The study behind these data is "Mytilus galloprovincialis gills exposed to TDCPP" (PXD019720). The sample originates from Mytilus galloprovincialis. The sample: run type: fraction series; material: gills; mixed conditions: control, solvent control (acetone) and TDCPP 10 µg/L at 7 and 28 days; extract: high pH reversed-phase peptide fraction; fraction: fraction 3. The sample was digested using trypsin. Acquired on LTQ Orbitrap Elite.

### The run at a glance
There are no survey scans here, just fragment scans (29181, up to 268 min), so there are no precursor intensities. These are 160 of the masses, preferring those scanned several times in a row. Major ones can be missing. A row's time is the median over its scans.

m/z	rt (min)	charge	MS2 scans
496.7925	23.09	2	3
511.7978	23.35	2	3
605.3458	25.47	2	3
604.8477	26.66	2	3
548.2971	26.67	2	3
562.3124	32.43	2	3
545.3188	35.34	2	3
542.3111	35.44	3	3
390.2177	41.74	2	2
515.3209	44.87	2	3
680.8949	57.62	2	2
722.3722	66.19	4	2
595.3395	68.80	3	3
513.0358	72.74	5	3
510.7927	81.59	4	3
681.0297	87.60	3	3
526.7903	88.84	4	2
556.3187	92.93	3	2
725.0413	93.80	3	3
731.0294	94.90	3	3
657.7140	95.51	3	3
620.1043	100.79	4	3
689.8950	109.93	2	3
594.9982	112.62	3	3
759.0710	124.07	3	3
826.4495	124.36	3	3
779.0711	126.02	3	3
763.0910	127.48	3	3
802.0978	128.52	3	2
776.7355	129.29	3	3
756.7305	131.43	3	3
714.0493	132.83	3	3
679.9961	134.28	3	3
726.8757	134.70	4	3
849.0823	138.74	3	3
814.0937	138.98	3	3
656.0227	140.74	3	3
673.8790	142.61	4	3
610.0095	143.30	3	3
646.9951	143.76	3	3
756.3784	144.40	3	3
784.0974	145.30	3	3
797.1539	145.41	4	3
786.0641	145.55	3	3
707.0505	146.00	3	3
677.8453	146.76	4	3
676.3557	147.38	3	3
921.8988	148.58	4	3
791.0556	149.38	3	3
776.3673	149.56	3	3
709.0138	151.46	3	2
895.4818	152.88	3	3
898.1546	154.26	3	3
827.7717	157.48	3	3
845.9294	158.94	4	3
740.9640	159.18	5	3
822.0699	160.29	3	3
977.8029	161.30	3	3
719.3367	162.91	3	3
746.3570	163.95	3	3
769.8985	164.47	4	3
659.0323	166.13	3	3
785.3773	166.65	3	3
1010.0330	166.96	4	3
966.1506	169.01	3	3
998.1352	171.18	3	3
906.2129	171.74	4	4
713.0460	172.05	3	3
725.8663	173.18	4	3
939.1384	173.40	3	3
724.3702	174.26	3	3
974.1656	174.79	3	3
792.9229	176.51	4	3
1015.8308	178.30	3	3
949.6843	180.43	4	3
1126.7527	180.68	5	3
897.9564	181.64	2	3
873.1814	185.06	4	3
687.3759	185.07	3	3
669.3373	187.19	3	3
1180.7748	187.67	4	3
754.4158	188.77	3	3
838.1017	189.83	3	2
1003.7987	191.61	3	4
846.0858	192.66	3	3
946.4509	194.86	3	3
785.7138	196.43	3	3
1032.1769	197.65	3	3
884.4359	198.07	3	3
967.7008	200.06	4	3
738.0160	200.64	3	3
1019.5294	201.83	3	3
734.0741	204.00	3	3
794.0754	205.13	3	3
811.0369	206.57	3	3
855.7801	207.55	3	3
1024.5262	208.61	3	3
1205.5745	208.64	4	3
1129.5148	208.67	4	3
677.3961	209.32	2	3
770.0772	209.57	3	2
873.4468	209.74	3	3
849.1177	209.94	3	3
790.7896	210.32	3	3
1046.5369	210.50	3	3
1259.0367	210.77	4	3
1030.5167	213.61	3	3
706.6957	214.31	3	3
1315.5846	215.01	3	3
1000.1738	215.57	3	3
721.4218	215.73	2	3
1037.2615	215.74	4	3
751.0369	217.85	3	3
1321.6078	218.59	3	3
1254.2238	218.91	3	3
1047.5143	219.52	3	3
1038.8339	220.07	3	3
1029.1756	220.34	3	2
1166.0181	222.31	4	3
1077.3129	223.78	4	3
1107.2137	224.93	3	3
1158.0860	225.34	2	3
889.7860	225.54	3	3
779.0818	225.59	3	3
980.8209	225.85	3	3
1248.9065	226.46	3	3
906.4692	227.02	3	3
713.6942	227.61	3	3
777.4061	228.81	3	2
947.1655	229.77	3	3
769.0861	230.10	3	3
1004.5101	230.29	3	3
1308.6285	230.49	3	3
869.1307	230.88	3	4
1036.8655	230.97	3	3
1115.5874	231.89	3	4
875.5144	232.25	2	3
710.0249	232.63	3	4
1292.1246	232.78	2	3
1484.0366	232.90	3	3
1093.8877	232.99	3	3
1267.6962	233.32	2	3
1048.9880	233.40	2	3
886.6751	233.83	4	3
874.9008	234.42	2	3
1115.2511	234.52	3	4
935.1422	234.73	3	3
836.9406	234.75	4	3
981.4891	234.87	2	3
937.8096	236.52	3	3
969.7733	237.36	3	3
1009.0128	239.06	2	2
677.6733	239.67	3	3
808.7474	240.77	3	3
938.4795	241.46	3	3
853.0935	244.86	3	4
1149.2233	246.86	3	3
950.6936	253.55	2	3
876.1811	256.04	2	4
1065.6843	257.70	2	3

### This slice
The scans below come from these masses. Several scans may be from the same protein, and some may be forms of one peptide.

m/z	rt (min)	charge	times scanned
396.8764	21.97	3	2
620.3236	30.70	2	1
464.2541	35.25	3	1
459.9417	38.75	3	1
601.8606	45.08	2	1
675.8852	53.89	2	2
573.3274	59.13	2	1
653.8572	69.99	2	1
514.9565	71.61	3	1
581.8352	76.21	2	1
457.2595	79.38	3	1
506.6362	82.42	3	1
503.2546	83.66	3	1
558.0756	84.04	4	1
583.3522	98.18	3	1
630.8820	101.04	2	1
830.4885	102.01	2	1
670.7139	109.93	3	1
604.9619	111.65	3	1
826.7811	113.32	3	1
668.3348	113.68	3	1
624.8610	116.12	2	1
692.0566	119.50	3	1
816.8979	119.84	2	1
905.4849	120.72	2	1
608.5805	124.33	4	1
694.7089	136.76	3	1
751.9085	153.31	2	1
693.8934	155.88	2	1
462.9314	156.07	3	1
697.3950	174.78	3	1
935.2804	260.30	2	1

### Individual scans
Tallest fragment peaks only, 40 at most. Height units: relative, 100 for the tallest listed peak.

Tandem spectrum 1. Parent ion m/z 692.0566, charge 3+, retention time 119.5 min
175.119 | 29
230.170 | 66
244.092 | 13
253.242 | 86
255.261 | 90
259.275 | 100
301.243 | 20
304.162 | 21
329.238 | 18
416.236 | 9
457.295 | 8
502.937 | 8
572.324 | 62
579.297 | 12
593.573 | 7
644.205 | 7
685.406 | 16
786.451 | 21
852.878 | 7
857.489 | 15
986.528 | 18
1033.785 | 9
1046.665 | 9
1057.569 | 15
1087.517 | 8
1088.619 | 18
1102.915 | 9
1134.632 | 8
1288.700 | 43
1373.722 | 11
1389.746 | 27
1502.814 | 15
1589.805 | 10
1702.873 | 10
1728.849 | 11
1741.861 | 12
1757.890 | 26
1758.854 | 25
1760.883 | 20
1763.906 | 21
Match: (+229.16)-VQDLTAEALK(+229.16)NEER
Estimated confidence: 99%
Next best: none in contention
Source protein: Golgin subfamily B member 1 (MGAL_10B045670, A0A8B6HSS0)
Peak identities:
175.119: y1+
230.170: tag ion
301.243: a1+
304.162: y2+
329.238: b1+
457.295: b2+
572.324: b3+
685.406: b4+
786.451: b5+
857.489: b6+
986.528: b7+
1057.569: b8+
1088.619: y7+
1288.700: y9+
1389.746: y10+
1502.814: y11+

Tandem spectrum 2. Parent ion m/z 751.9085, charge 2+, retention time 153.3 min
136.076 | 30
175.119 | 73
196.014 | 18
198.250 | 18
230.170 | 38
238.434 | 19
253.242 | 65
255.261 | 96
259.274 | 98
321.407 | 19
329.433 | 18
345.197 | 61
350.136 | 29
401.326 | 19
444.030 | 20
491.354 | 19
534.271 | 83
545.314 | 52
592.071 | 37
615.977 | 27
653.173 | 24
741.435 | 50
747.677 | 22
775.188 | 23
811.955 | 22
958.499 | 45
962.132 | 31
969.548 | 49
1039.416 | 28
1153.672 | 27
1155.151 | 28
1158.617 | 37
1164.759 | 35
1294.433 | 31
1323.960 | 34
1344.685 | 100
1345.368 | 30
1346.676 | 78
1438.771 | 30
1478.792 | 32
Match: (+229.16)-DVTPVLDMVER
Estimated confidence: 99%
Next best: none in contention
Source protein: Ig-like domain-containing protein (MGAL_10B014430, A0A8B6GQQ8)
Peak identities:
175.119: y1+
230.170: tag ion
345.197: b1+
534.271: y4+
545.314: b3+
741.435: b5+
958.499: y8+
969.548: b7+
1158.617: y10+

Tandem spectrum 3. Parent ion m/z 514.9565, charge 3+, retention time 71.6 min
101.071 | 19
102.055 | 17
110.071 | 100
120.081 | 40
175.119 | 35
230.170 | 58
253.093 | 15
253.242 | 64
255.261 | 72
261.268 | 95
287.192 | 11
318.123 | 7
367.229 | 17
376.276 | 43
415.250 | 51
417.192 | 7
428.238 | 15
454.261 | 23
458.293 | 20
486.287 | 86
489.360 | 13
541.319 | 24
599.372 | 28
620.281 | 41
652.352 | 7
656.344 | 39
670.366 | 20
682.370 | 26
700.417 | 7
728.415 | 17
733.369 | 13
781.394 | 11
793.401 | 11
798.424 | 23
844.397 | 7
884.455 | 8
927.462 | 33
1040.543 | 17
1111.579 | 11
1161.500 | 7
Match: (+229.16)-GQALEQELNRR
Estimated confidence: 99%
Next best: none in contention
Source protein: Golgin subfamily B member 1 (MGAL_10B045670, A0A8B6HSS0)
Peak identities:
101.071: Q immonium
102.055: E immonium
175.119: y1+
230.170: tag ion
287.192: b1+
415.250: b2+
428.238: y3-NH3+
458.293: a3+
486.287: b3+
541.319: y4-NH3+
599.372: b4+
670.366: y5-NH3+
700.417: a5+
728.415: b5+
798.424: y6-NH3+
927.462: y7-NH3+
1040.543: y8-NH3+
1111.579: y9-NH3+

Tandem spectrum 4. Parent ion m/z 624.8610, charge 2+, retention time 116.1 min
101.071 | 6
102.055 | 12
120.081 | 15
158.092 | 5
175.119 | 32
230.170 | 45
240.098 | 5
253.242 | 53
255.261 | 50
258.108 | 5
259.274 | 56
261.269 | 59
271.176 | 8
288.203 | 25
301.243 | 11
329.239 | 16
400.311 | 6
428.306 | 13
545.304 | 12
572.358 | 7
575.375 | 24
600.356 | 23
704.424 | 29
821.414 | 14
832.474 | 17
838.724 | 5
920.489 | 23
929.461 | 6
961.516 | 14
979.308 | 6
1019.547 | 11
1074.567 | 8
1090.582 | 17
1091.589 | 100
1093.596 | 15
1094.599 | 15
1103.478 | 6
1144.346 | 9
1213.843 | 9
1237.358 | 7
Match: (+229.16)-VVFEQELR
Estimated confidence: 99%
Next best: none in contention
Source protein: MICOS complex subunit MIC60 (MGAL_10B032260, A0A8B6F587)
Peak identities:
101.071: Q immonium
102.055: E immonium
120.081: F immonium
158.092: y1-NH3+
175.119: y1+
230.170: tag ion
271.176: y2-NH3+
288.203: y2+
301.243: a1+
329.239: b1+
400.311: a2+
428.306: b2+
545.304: y4+
575.375: b3+
704.424: b4+
821.414: y6+
832.474: b5+
920.489: y7+
961.516: b6+

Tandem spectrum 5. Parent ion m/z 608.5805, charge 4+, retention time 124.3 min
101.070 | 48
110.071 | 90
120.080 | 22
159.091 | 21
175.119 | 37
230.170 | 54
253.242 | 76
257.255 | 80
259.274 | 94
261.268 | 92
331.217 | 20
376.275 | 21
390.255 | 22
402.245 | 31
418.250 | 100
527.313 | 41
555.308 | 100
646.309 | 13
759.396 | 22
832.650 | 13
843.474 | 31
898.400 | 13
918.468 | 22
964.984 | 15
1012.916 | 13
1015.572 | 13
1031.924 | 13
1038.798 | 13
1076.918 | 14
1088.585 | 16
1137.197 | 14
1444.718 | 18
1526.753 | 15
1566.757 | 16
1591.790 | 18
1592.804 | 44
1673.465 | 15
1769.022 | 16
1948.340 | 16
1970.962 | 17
Match: (+229.16)-TSHQFDEIQK(+229.16)LEDQVR
Estimated confidence: 90%
Next best: none in contention
Source protein: Golgin subfamily B member 1 (MGAL_10B045670, A0A8B6HSS0)
Peak identities:
101.070: Q immonium
110.071: H immonium
120.080: F immonium
175.119: y1+
230.170: tag ion
331.217: b1+
390.255: a2+
402.245: y3+
418.250: b2+
527.313: a3+
555.308: b3+
646.309: y5+
759.396: y6+

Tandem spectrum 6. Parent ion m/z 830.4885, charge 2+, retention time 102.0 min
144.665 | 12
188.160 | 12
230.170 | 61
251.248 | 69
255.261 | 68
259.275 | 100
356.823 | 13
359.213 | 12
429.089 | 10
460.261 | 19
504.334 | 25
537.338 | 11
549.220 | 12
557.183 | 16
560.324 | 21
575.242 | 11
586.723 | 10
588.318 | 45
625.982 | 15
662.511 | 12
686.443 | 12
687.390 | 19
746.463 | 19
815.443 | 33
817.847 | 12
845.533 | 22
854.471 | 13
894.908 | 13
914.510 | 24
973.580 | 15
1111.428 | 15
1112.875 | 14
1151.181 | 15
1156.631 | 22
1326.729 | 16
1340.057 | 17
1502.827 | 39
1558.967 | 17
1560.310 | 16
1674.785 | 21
Match: (+229.16)-ETQVQVLEQK(+229.16)
Estimated confidence: 99%
Next best: none in contention
Source protein: Golgin subfamily B member 1 (MGAL_10B045670, A0A8B6HSS0)
Peak identities:
230.170: tag ion
359.213: b1+
460.261: b2+
504.334: y2+
560.324: a3+
588.318: b3+
687.390: b4+
746.463: y4+
815.443: b5+
845.533: y5+
914.510: b6+
973.580: y6+
1156.631: b8+

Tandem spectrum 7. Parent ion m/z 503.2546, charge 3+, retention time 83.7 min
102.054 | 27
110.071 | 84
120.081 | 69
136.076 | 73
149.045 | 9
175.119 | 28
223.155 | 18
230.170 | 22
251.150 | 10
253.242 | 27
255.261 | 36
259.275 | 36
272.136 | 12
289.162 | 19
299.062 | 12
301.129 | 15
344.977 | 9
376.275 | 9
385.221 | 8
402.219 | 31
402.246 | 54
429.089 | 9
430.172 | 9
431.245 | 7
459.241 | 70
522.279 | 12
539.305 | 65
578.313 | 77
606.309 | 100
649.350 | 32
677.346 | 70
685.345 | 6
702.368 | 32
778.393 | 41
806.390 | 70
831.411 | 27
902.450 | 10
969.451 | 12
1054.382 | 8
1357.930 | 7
Match: (+229.16)-GDGFAEYHLNR
Estimated confidence: 99%
Next best: none in contention
Source protein: Uncharacterized protein (MGAL_10B064317, A0A8B6C5X8)
Peak identities:
102.054: E immonium
110.071: H immonium
120.081: F immonium
136.076: Y immonium
175.119: y1+
223.155: int(HL-CO)
230.170: tag ion
251.150: int(HL)
272.136: y2-NH3+
289.162: y2+
301.129: int(YH)
385.221: y3-NH3+
402.219: b2+
402.246: y3+
430.172: int(EYH)
431.245: a3+
459.241: b3+
522.279: y4-NH3+
539.305: y4+
578.313: a4+
606.309: b4+
649.350: a5+
677.346: b5+
685.345: y5-NH3+
702.368: y5+
778.393: a6+
806.390: b6+
831.411: y6+
902.450: y7+
969.451: b7+

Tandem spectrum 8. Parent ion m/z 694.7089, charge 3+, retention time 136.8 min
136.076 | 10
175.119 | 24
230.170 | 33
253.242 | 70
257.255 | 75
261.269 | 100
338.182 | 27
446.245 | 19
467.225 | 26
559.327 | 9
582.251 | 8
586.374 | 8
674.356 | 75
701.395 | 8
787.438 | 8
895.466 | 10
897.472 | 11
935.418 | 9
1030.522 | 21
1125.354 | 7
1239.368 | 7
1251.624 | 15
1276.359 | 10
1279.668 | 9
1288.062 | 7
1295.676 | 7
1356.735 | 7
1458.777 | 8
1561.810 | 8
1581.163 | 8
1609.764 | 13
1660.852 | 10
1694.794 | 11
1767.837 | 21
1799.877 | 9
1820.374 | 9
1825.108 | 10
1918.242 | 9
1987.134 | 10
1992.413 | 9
Match: (+229.16)-SEIDLQDIK(+229.16)DEYR
Estimated confidence: 99%
Next best: none in contention
Source protein: Annexin (MGAL_10B036315, A0A8B6HKX6)
Peak identities:
136.076: Y immonium
175.119: y1+
230.170: tag ion
338.182: y2+
446.245: b2+
467.225: y3+
559.327: b3+
582.251: y4+
586.374: int(DIK(+229.16))
674.356: b4+
787.438: b5+
1030.522: b7+
1295.676: y8+

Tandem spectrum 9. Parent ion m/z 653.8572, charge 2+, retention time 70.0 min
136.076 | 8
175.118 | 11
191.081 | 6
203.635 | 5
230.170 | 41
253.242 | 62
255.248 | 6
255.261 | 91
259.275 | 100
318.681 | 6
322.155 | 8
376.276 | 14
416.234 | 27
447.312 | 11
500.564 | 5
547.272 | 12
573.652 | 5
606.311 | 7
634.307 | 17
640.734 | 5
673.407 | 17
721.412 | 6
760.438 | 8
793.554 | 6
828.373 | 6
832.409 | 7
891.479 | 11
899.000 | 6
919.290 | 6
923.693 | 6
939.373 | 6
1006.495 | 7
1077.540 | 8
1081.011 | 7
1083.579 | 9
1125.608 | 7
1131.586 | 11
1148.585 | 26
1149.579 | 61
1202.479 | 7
Match: (+229.16)-ADMSPEAK(+229.16)
Estimated confidence: 99%
Next best: none in contention
Source protein: Mitochondrial import receptor subunit TOM7 homolog (MGAL_10B007197, A0A8B6HJA4)
Peak identities:
230.170: tag ion
376.276: y1+
416.234: b2+
447.312: y2+
547.272: b3+
606.311: a4+
634.307: b4+
673.407: y4+
760.438: y5+
891.479: y6+

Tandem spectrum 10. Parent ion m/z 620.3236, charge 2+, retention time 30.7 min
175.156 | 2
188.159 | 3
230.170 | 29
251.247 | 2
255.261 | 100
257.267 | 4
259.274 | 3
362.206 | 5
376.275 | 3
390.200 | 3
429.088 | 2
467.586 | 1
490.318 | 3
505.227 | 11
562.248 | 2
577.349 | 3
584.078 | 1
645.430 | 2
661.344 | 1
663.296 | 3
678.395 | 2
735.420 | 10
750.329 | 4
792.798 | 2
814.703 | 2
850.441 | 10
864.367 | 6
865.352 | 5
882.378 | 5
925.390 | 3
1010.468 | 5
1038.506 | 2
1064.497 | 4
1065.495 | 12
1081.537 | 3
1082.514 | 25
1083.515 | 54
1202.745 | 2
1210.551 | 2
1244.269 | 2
Match: (+229.16)-DC(+57.02)GTSNK(+229.16)
Estimated confidence: 50%
Next best: (+229.16)-C(+57.02)DGTSNK(+229.16) [20%]
Two adjacent residues could be the other way round.
Source protein: Mitochondria-eating protein (MGAL_10B062570, A0A8B6BF25), if the peptide is right
Peak identities under the best match:
230.170: tag ion
376.275: y1+
490.318: y2+
505.227: b2+
562.248: b3+
577.349: y3+
663.296: b4+
678.395: y4+
735.420: y5+
750.329: b5+
864.367: b6+

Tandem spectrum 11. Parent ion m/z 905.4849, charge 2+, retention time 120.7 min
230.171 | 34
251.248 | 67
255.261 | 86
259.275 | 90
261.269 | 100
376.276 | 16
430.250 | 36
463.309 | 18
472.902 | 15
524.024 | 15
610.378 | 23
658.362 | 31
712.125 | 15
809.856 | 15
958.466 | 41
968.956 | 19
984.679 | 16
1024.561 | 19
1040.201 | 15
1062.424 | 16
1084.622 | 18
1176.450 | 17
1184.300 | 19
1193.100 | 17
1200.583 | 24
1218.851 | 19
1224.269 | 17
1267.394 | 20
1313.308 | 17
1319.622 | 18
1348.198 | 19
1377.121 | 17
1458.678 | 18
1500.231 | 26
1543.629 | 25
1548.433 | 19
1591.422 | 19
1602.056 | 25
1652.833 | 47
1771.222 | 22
Match: (+229.16)-AEVEQGDLEFSK(+229.16)
Estimated confidence: 99%
Next best: none in contention
Source protein: Reverse transcriptase domain-containing protein (MGAL_10B089913, A0A8B6BZ12)
Peak identities:
230.171: tag ion
376.276: y1+
430.250: b2+
463.309: y2+
610.378: y3+
658.362: b4+
958.466: b7+
1024.561: y7+
1200.583: b9+

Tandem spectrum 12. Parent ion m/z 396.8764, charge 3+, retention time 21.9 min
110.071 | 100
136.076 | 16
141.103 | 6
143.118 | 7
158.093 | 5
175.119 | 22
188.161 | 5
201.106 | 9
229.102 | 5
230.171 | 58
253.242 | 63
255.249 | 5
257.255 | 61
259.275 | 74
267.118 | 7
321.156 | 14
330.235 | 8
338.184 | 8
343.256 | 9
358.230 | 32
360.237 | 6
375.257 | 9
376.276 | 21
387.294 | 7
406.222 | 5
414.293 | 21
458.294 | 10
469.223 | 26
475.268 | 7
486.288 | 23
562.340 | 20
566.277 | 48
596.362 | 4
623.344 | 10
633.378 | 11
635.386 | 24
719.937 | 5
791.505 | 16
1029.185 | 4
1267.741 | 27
Match: (+229.16)-QQHPMYR
Estimated confidence: 90%
Next best: none in contention
Source protein: CCHC-type domain-containing protein (MGAL_10B058923, A0A8B6CJR7)
Peak identities:
110.071: H immonium
136.076: Y immonium
158.093: y1-NH3+
175.119: y1+
230.171: tag ion
321.156: y2-NH3+
330.235: a1+
338.184: y2+
358.230: b1+
458.294: a2+
469.223: y3+
486.288: b2+
566.277: y4+
623.344: b3+

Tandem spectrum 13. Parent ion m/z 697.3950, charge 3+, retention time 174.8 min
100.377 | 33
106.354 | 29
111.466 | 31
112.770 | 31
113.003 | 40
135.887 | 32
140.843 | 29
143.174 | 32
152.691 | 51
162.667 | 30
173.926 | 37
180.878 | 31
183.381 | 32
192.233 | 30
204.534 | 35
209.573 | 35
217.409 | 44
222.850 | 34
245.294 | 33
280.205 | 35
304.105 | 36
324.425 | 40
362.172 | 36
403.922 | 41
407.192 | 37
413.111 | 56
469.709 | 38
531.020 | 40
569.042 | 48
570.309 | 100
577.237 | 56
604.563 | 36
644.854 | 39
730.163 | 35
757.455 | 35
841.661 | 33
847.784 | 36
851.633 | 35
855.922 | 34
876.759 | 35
Match: (+229.16)-EPNPPIDEVITTGIIPR
Estimated confidence: 60%
Next best: none in contention
Source protein: Importin subunit alpha (MGAL_10B011158, A0A8B6EZB4), if the peptide is right
Peak identities:
570.309: b3+
757.455: y7+

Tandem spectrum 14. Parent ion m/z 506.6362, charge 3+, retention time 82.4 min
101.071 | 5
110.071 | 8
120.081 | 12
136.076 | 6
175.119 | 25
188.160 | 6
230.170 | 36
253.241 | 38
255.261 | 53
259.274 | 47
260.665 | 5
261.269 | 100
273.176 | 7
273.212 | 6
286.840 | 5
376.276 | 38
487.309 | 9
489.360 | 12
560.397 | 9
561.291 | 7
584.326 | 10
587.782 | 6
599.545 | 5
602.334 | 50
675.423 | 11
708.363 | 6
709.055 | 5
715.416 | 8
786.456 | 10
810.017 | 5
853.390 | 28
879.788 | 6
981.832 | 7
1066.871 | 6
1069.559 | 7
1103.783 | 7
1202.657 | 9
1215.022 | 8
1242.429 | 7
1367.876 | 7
Match: EK(+229.16)DIQDAIK(+229.16)
Estimated confidence: 99%
Next best: none in contention
Source protein: Uncharacterized protein (MGAL_10B004155, A0A8B6H9Y8)
Peak identities:
101.071: Q immonium
230.170: tag ion
376.276: y1+
487.309: b2+
489.360: y2+
560.397: y3+
584.326: b3-H2O+
602.334: b3+
675.423: y4+
715.416: b4+
786.456: y5-NH3+

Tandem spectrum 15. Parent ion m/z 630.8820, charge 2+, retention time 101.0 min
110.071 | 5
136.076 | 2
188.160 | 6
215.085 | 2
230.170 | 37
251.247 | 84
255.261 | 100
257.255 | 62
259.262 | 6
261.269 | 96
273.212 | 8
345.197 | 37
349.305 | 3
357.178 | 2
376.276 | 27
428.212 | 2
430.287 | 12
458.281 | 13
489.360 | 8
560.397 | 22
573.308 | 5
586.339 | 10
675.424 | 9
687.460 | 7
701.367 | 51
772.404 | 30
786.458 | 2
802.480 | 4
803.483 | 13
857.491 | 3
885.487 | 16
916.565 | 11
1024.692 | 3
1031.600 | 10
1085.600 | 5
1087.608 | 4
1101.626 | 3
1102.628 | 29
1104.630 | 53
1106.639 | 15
Compared with scan 14, the neutral mass is about 257.14 Da lighter. The peaks in common include that scan's y1+, y2+, y3+ and y4+. Moved by the same mass: that scan's b3+ to 345.197 (b1+ here), b4+ to 458.281 (b2+ here).
Match: (+229.16)-DIQDAIK(+229.16)
Estimated confidence: 99%
Next best: none in contention
Source protein: Uncharacterized protein (MGAL_10B004155, A0A8B6H9Y8)
Peak identities:
230.170: tag ion
345.197: b1+
357.178: int(IQD)
376.276: y1+
428.212: int(IQDA)
430.287: a2+
458.281: b2+
489.360: y2+
560.397: y3+
586.339: b3+
675.424: y4+
701.367: b4+
772.404: b5+
786.458: y5-NH3+
803.483: y5+
857.491: a6+
885.487: b6+
916.565: y6+

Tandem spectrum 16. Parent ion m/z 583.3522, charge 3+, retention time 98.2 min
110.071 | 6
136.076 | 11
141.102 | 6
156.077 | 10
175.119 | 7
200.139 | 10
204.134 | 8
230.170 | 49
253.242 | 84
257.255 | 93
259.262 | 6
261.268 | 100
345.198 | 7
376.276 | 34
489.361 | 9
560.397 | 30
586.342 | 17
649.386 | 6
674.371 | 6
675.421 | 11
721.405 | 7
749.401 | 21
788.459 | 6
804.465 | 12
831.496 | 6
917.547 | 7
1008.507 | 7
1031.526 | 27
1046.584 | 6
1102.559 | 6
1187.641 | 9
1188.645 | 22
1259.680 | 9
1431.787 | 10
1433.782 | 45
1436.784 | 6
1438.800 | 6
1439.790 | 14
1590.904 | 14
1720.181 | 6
Match: (+229.16)-DK(+229.16)EIEDAIK(+229.16)
Estimated confidence: 99%
Next best: none in contention
Source protein: Microtubule-associated protein 1 (MGAL_10B001951, A0A8B6FCP0)
Peak identities:
230.170: tag ion
345.198: b1+
376.276: y1+
489.361: y2+
560.397: y3+
675.421: y4+
804.465: y5+
831.496: b3+
917.547: y6+
1046.584: y7+
1188.645: b6+
1259.680: b7+

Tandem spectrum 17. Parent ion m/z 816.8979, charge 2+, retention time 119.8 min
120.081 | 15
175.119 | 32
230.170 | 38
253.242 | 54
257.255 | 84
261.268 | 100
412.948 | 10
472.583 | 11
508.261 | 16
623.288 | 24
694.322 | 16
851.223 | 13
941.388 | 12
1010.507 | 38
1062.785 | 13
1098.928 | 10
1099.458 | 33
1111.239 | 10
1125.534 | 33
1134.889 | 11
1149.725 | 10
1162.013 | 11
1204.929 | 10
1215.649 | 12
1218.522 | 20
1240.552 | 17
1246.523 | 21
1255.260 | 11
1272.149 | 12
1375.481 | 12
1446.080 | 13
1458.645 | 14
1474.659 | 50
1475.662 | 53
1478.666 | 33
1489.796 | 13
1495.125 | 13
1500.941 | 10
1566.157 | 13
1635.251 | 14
Match: (+229.16)-YDDAC(+57.02)STGFVIR
Estimated confidence: 99%
Next best: none in contention
Source protein: C1q domain-containing protein (MGAL_10B042162, A0A8B6FXF1)
Peak identities:
120.081: F immonium
175.119: y1+
230.170: tag ion
508.261: b2+
623.288: b3+
694.322: b4+
941.388: b6+
1010.507: y9+
1099.458: b8+
1125.534: y10+
1218.522: a9+
1240.552: y11+
1246.523: b9+

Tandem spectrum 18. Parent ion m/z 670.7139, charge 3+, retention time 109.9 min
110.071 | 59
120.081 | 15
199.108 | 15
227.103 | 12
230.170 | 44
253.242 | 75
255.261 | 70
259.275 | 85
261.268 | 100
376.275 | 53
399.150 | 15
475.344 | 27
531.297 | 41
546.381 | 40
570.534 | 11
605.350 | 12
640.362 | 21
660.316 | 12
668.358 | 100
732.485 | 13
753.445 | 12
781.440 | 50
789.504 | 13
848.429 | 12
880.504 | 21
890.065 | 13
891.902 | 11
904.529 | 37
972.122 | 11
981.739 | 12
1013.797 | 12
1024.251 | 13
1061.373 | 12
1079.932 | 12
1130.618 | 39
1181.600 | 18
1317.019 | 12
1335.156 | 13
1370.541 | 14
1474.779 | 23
Match: (+229.16)-VDSHLVPEDGSVAVK(+229.16)
Estimated confidence: 99%
Next best: none in contention
Source protein: SEC14-like protein 2 (MGAL_10B039695, A0A8B6CWH3)
Peak identities:
110.071: H immonium
199.108: int(PE-CO)
227.103: int(PE)
230.170: tag ion
376.275: y1+
399.150: int(PEDG)
475.344: y2+
531.297: b3+
546.381: y3+
640.362: a4+
668.358: b4+
732.485: y5+
753.445: a5+
781.440: b5+
789.504: y6+
880.504: b6+
904.529: y7+
1130.618: y9+

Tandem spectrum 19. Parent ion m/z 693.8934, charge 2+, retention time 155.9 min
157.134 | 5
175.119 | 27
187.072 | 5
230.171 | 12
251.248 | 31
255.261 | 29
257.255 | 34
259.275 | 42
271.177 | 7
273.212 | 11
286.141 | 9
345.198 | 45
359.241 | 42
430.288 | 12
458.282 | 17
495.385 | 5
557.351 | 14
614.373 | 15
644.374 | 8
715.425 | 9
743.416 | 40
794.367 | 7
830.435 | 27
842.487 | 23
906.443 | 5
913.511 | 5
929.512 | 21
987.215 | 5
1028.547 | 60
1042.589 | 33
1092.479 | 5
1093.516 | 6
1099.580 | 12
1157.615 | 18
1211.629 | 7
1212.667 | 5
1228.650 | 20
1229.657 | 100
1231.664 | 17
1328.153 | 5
Match: (+229.16)-DIVGEVADAIR
Estimated confidence: 99%
Next best: none in contention
Source protein: alpha-L-fucosidase (MGAL_10B060485, A0A8B6HR56)
Peak identities:
175.119: y1+
187.072: int(GE)
230.171: tag ion
271.177: y2-NH3+
286.141: int(VGE)
345.198: b1+
359.241: y3+
430.288: a2+
458.282: b2+
557.351: b3+
614.373: b4+
644.374: y6+
715.425: a5+
743.416: b5+
830.435: y8+
842.487: b6+
929.512: y9+
1028.547: b8+
1042.589: y10+
1099.580: b9+
1212.667: b10+

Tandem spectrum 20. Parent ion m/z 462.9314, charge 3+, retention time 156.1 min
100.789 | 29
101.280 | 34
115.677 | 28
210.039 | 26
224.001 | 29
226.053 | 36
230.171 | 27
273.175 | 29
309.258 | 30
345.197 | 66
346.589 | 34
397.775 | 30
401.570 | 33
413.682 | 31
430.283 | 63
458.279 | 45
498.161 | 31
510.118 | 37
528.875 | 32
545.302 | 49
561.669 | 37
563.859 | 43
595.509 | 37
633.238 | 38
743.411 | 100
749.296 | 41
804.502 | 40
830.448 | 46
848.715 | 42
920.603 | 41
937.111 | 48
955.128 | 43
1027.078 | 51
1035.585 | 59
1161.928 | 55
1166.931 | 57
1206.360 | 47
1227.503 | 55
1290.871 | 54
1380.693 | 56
The same neutral mass as scan 19, at another charge and at about the same time. Recurring here: scan 19's b1+, b2+ and b5+.
Match: (+229.16)-DIVGEVADAIR
Estimated confidence: 98%
Next best: none in contention
Source protein: alpha-L-fucosidase (MGAL_10B060485, A0A8B6HR56)
Peak identities:
230.171: tag ion
345.197: b1+
430.283: a2+
458.279: b2+
545.302: y5+
743.411: b5+

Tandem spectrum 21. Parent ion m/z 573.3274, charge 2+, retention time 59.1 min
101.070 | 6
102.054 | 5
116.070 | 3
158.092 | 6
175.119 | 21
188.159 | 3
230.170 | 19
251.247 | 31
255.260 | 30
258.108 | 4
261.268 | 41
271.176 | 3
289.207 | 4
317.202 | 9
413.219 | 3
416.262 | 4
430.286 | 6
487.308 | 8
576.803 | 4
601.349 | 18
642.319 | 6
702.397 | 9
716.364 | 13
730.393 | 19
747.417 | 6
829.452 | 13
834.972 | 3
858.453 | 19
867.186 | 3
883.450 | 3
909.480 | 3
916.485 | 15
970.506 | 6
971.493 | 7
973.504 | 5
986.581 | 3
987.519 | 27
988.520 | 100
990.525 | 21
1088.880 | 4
Match: (+229.16)-SIGNEQIR
Estimated confidence: 99%
Next best: none in contention
Source protein: Reverse transcriptase domain-containing protein (MGAL_10B089913, A0A8B6BZ12)
Peak identities:
101.070: Q immonium
102.054: E immonium
158.092: y1-NH3+
175.119: y1+
230.170: tag ion
271.176: y2-NH3+
289.207: a1+
317.202: b1+
416.262: y3+
430.286: b2+
487.308: b3+
601.349: b4+
642.319: y5-NH3+
702.397: a5+
716.364: y6+
730.393: b5+
829.452: y7+
858.453: b6+

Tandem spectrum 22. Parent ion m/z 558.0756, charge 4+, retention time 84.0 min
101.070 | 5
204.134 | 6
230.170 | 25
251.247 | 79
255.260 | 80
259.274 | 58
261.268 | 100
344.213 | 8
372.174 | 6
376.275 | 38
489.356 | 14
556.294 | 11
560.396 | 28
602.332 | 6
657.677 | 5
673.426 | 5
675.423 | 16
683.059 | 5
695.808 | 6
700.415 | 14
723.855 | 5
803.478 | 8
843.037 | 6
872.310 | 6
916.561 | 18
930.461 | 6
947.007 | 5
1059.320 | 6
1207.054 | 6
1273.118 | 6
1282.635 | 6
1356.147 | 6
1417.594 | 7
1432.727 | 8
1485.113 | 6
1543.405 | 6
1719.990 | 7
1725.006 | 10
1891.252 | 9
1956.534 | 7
Relative to scan 14, this peptide measures about 711.39 Da heavier. Recurring here: scan 14's y1+, y2+, y3+ and y4+.
Match: (+229.16)-GGPDREK(+229.16)DIQDAIK(+229.16)
Estimated confidence: 99%
Next best: none in contention
Source protein: Uncharacterized protein (MGAL_10B004155, A0A8B6H9Y8)
Peak identities:
101.070: Q immonium
230.170: tag ion
344.213: b2+
376.275: y1+
489.356: y2+
556.294: b4+
560.396: y3+
602.332: int(EK(+229.16)D)
675.423: y4+
803.478: y5+
916.561: y6+

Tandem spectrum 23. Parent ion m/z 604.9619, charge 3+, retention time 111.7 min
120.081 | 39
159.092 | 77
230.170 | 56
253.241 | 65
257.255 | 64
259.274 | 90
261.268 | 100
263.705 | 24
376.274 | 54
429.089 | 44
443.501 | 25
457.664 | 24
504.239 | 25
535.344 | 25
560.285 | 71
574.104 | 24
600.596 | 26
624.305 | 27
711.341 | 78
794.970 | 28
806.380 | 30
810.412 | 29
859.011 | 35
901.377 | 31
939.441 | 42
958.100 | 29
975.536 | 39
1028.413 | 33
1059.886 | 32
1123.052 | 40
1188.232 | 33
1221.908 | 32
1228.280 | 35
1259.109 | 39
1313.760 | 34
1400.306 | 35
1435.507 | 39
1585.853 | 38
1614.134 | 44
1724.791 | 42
Match: (+229.16)-DSQWQEVSSAYGAR
Estimated confidence: 90%
Next best: none in contention
Source protein: MICOS complex subunit MIC60 (MGAL_10B032260, A0A8B6F587)
Peak identities:
159.092: W immonium
230.170: tag ion
560.285: b3+
624.305: y6+
711.341: y7+
810.412: y8+
939.441: y9+

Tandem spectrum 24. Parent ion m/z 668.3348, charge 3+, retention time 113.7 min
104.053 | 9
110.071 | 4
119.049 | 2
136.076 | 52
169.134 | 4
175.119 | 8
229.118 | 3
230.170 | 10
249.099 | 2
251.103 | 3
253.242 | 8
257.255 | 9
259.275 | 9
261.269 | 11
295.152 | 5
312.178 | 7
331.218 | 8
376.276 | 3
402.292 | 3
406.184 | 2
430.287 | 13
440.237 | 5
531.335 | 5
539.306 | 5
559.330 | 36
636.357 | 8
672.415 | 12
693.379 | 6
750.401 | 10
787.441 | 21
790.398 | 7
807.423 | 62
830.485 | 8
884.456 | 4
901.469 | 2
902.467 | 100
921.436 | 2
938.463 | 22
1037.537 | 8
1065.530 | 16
Match: (+229.16)-TVELDDYMGGGPVQHR
Estimated confidence: 99%
Next best: none in contention
Source protein: Advillin (MGAL_10B091153, A0A8B6C281)
Peak identities:
104.053: M immonium
110.071: H immonium
136.076: Y immonium
175.119: y1+
229.118: int(VE)
230.170: tag ion
295.152: y2-NH3+
312.178: y2+
331.218: b1+
402.292: a2+
430.287: b2+
440.237: y3+
531.335: a3+
539.306: y4+
559.330: b3+
636.357: y5+
672.415: b4+
693.379: y6+
750.401: y7+
787.441: b5+
790.398: y8-NH3+
807.423: y8+
884.456: b6-H2O+
902.467: b6+
921.436: y9-NH3+
938.463: y9+
1037.537: a7+
1065.530: b7+

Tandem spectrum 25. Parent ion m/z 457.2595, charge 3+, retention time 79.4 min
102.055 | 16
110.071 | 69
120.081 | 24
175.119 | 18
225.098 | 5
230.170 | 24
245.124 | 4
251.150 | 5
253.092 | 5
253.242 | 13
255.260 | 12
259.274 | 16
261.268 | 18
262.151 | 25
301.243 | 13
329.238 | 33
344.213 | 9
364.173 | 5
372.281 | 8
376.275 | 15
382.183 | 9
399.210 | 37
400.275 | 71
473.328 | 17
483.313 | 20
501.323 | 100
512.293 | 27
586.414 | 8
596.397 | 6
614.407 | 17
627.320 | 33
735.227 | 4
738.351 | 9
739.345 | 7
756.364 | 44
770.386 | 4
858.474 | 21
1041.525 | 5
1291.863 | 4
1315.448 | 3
Match: (+229.16)-VATIEDLHSR
Estimated confidence: 99%
Next best: none in contention
Source protein: Golgin subfamily B member 1 (MGAL_10B045670, A0A8B6HSS0)
Peak identities:
102.055: E immonium
110.071: H immonium
175.119: y1+
225.098: int(HS)
230.170: tag ion
245.124: y2-NH3+
251.150: int(LH)
262.151: y2+
301.243: a1+
329.238: b1+
372.281: a2+
382.183: y3-NH3+
399.210: y3+
400.275: b2+
473.328: a3+
483.313: b3-H2O+
501.323: b3+
512.293: y4+
586.414: a4+
596.397: b4-H2O+
614.407: b4+
627.320: y5+
738.351: y6-H2O+
756.364: y6+
858.474: b6+
1041.525: y9+

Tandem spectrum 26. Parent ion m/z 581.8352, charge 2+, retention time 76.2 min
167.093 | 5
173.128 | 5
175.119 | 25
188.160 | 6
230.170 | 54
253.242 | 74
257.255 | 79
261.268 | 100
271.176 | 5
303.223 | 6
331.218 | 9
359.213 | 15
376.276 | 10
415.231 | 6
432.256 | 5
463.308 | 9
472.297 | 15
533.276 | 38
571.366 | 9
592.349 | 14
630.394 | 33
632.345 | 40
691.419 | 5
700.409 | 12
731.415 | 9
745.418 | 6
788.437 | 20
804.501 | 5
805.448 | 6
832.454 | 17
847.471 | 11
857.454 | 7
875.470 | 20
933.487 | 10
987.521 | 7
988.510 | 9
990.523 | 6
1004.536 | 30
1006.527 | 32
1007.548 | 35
Match: (+229.16)-TSDVVGSIR
Estimated confidence: 99%
Next best: none in contention
Source protein: Microtubule-associated protein 1 (MGAL_10B001951, A0A8B6FCP0)
Peak identities:
175.119: y1+
230.170: tag ion
271.176: y2-NH3+
303.223: a1+
331.218: b1+
415.231: y4-NH3+
432.256: y4+
533.276: b3+
630.394: y6+
632.345: b4+
731.415: b5+
745.418: y7+
788.437: b6+
832.454: y8+
847.471: a7+
857.454: b7-H2O+
875.470: b7+

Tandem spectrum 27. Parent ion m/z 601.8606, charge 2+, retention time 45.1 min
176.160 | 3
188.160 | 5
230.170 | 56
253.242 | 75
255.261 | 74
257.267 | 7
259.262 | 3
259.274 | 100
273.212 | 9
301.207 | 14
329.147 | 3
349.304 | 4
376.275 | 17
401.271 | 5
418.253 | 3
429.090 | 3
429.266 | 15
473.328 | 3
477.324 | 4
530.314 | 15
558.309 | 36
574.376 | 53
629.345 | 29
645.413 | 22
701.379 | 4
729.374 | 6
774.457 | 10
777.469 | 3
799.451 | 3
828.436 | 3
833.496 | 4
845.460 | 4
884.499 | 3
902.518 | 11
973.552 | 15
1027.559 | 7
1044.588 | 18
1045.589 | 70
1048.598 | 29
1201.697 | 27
Match: (+229.16)-AQEAPTK(+229.16)
Estimated confidence: 99%
Next best: none in contention
Source protein: Nucleoside-diphosphate kinase (MGAL_10B068071, A0A8B6C6M3)
Peak identities:
230.170: tag ion
273.212: a1+
301.207: b1+
329.147: int(QEA)
376.275: y1+
401.271: a2+
429.266: b2+
477.324: y2+
530.314: a3+
558.309: b3+
574.376: y3+
629.345: b4+
645.413: y4+
774.457: y5+
884.499: y6-H2O+
902.518: y6+

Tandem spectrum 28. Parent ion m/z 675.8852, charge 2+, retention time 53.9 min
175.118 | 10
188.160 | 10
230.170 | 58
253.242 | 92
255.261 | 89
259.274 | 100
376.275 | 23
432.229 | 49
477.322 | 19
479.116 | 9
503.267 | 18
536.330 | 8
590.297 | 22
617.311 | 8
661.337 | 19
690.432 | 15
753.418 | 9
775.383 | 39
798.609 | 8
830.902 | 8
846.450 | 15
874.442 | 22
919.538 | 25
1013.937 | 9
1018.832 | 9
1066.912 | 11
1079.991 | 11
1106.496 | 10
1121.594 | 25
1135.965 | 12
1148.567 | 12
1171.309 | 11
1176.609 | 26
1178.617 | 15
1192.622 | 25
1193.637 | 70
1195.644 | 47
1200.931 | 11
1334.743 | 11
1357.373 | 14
Match: (+229.16)-SDASANVTK(+229.16)
Estimated confidence: 99%
Next best: none in contention
Source protein: Golgin subfamily B member 1 (MGAL_10B045670, A0A8B6HSS0)
Peak identities:
230.170: tag ion
376.275: y1+
432.229: b2+
477.322: y2+
503.267: b3+
590.297: b4+
661.337: b5+
690.432: y4+
775.383: b6+
846.450: a7+
874.442: b7+
919.538: y7+

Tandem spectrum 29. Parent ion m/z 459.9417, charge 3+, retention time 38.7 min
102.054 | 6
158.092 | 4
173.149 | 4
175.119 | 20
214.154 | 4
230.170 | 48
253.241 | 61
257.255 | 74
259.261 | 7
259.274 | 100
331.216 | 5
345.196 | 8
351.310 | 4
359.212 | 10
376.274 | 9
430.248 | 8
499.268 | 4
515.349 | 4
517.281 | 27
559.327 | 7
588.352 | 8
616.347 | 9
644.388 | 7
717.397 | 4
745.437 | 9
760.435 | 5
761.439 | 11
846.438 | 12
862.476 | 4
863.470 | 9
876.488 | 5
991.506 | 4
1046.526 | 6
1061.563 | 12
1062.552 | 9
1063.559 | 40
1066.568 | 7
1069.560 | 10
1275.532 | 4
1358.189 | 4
Match: (+229.16)-EASVTEK(+229.16)R
Estimated confidence: 99%
Next best: none in contention
Source protein: Advillin (MGAL_10B091153, A0A8B6C281)
Peak identities:
102.054: E immonium
158.092: y1-NH3+
175.119: y1+
230.170: tag ion
331.216: y3++
359.212: b1+
430.248: b2+
499.268: b3-H2O+
515.349: y2-NH3+
517.281: b3+
588.352: a4+
616.347: b4+
644.388: y3-NH3+
717.397: b5+
745.437: y4-NH3+
846.438: b6+

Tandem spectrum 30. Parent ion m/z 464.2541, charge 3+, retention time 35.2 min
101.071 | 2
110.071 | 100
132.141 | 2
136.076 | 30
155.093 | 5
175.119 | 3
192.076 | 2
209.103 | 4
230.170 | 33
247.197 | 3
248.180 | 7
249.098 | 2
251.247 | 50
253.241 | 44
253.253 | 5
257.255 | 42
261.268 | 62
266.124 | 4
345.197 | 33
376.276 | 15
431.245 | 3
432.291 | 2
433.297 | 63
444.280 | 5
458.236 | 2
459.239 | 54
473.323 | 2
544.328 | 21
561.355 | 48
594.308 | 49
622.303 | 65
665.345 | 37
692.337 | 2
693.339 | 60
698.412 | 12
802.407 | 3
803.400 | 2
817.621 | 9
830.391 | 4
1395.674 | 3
Match: (+229.16)-N(+0.98)NYAHQGK(+229.16)
Estimated confidence: 98%
Next best: none in contention
Source protein: C1q domain-containing protein (MGAL_10B042162, A0A8B6FXF1)
Peak identities:
101.071: Q immonium
110.071: H immonium
136.076: Y immonium
209.103: int(AH)
230.170: tag ion
266.124: int(HQ)
345.197: b1+
376.276: y1+
431.245: a2+
433.297: y2+
459.239: b2+
544.328: y3-NH3+
561.355: y3+
594.308: a3+
622.303: b3+
665.345: a4+
693.339: b4+
698.412: y4+
802.407: a5+
830.391: b5+

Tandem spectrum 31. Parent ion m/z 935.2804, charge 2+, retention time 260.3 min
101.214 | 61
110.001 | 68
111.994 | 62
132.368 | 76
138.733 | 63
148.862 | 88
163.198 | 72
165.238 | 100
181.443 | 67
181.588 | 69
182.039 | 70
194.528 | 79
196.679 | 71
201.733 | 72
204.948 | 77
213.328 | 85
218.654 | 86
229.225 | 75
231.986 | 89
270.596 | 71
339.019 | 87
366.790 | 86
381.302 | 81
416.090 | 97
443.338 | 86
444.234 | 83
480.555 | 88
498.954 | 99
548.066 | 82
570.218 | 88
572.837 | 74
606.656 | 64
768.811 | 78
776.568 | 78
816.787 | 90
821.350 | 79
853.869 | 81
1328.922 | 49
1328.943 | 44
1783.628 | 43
Match: not identified

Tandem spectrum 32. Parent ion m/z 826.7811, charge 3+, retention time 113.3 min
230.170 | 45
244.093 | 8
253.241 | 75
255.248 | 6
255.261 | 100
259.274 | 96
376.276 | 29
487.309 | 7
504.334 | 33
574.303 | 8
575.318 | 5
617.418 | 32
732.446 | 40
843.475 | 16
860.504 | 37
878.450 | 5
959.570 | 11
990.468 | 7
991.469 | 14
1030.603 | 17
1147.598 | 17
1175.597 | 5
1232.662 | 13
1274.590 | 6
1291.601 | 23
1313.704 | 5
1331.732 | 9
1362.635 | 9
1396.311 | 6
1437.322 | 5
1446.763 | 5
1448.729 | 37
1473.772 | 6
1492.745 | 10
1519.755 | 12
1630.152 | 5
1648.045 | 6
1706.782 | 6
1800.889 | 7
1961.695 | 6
Match: (+229.16)-SNK(+229.16)EDDVSDAVQDIQK(+229.16)
Estimated confidence: 99%
Next best: none in contention
Source protein: Uncharacterized protein (MGAL_10B004155, A0A8B6H9Y8)
Peak identities:
230.170: tag ion
244.093: int(QD)
376.276: y1+
487.309: y2-NH3+
504.334: y2+
574.303: b6++
617.418: y3+
732.446: y4+
843.475: y5-NH3+
860.504: y5+
959.570: y6+
1030.603: y7+
1147.598: b6+
1232.662: y9+
1331.732: y10+
1446.763: y11+
1448.729: b9+
1519.755: b10+

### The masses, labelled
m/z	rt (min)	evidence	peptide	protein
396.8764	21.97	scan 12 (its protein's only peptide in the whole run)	(+229.16)-QQHPMYR	CCHC-type domain-containing protein (A0A8B6CJR7) (rests on one peptide)
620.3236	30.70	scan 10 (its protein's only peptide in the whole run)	(+229.16)-DC(+57.02)GTSNK(+229.16) (uncertain)	Mitochondria-eating protein (A0A8B6BF25), if the peptide is right (rests on one peptide)
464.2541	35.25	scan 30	(+229.16)-N(+0.98)NYAHQGK(+229.16)	C1q domain-containing protein (A0A8B6FXF1)
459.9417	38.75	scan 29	(+229.16)-EASVTEK(+229.16)R	Advillin (A0A8B6C281)
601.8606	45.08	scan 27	(+229.16)-AQEAPTK(+229.16)	Nucleoside-diphosphate kinase (A0A8B6C6M3)
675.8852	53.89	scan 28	(+229.16)-SDASANVTK(+229.16)	Golgin subfamily B member 1 (A0A8B6HSS0)
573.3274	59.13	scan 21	(+229.16)-SIGNEQIR	Reverse transcriptase domain-containing protein (A0A8B6BZ12)
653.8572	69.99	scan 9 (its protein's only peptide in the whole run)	(+229.16)-ADMSPEAK(+229.16)	Mitochondrial import receptor subunit TOM7 homolog (A0A8B6HJA4) (rests on one peptide)
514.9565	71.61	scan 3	(+229.16)-GQALEQELNRR	Golgin subfamily B member 1 (A0A8B6HSS0)
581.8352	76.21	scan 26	(+229.16)-TSDVVGSIR	Microtubule-associated protein 1 (A0A8B6FCP0)
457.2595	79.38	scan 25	(+229.16)-VATIEDLHSR	Golgin subfamily B member 1 (A0A8B6HSS0)
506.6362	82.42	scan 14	EK(+229.16)DIQDAIK(+229.16)	Uncharacterized protein (A0A8B6H9Y8)
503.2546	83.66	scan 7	(+229.16)-GDGFAEYHLNR	Uncharacterized protein (A0A8B6C5X8)
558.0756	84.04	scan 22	(+229.16)-GGPDREK(+229.16)DIQDAIK(+229.16)	Uncharacterized protein (A0A8B6H9Y8)
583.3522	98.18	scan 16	(+229.16)-DK(+229.16)EIEDAIK(+229.16)	Microtubule-associated protein 1 (A0A8B6FCP0)
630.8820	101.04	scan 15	(+229.16)-DIQDAIK(+229.16)	Uncharacterized protein (A0A8B6H9Y8)
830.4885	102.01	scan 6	(+229.16)-ETQVQVLEQK(+229.16)	Golgin subfamily B member 1 (A0A8B6HSS0)
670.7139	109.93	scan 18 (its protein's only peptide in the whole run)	(+229.16)-VDSHLVPEDGSVAVK(+229.16)	SEC14-like protein 2 (A0A8B6CWH3) (rests on one peptide)
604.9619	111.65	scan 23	(+229.16)-DSQWQEVSSAYGAR	MICOS complex subunit MIC60 (A0A8B6F587)
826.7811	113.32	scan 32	(+229.16)-SNK(+229.16)EDDVSDAVQDIQK(+229.16)	Uncharacterized protein (A0A8B6H9Y8)
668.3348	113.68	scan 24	(+229.16)-TVELDDYMGGGPVQHR	Advillin (A0A8B6C281)
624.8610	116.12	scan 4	(+229.16)-VVFEQELR	MICOS complex subunit MIC60 (A0A8B6F587)
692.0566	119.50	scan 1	(+229.16)-VQDLTAEALK(+229.16)NEER	Golgin subfamily B member 1 (A0A8B6HSS0)
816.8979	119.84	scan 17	(+229.16)-YDDAC(+57.02)STGFVIR	C1q domain-containing protein (A0A8B6FXF1)
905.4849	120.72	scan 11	(+229.16)-AEVEQGDLEFSK(+229.16)	Reverse transcriptase domain-containing protein (A0A8B6BZ12)
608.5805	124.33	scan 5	(+229.16)-TSHQFDEIQK(+229.16)LEDQVR	Golgin subfamily B member 1 (A0A8B6HSS0)
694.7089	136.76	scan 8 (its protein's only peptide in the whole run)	(+229.16)-SEIDLQDIK(+229.16)DEYR	Annexin (A0A8B6HKX6) (rests on one peptide)
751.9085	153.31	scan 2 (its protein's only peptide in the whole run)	(+229.16)-DVTPVLDMVER	Ig-like domain-containing protein (A0A8B6GQQ8) (rests on one peptide)
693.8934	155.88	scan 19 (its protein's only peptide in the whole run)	(+229.16)-DIVGEVADAIR	alpha-L-fucosidase (A0A8B6HR56) (rests on one peptide)
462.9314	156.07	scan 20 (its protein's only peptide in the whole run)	(+229.16)-DIVGEVADAIR	alpha-L-fucosidase (A0A8B6HR56) (rests on one peptide)
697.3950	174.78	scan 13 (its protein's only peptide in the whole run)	(+229.16)-EPNPPIDEVITTGIIPR (uncertain)	Importin subunit alpha (A0A8B6EZB4), if the peptide is right (rests on one peptide)
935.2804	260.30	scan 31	no label	-

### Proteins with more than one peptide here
- Scans 1, 3, 5, 6, 25 and 28: 6 peptides of Golgin subfamily B member 1 (MGAL_10B045670, A0A8B6HSS0). These scans cover residues 479-487, 843-858, 1182-1191, 1362-1375, 1499-1509 and 2130-2139 of its 2281 residues.
- Scans 4 and 23: 2 peptides of MICOS complex subunit MIC60 (MGAL_10B032260, A0A8B6F587). These scans cover residues 243-256 and 439-446 of its 715 residues.
- Scans 11 and 21: 2 peptides of Reverse transcriptase domain-containing protein (MGAL_10B089913, A0A8B6BZ12). These scans cover residues 356-367 and 404-411 of its 560 residues.
- Scans 14, 15, 22 and 32: 4 peptides of Uncharacterized protein (MGAL_10B004155, A0A8B6H9Y8). These scans cover residues 25-38 and 115-130 of its 230 residues.
- Scans 16 and 26: 2 peptides of Microtubule-associated protein 1 (MGAL_10B001951, A0A8B6FCP0). These scans cover residues 153-161 and 231-239 of its 1529 residues.
- Scans 17 and 30: 2 peptides of C1q domain-containing protein (MGAL_10B042162, A0A8B6FXF1). These scans cover residues 126-137 and 149-156 of its 174 residues.
- Scans 24 and 29: 2 peptides of Advillin (MGAL_10B091153, A0A8B6C281). These scans cover residues 84-99 and 184-191 of its 794 residues.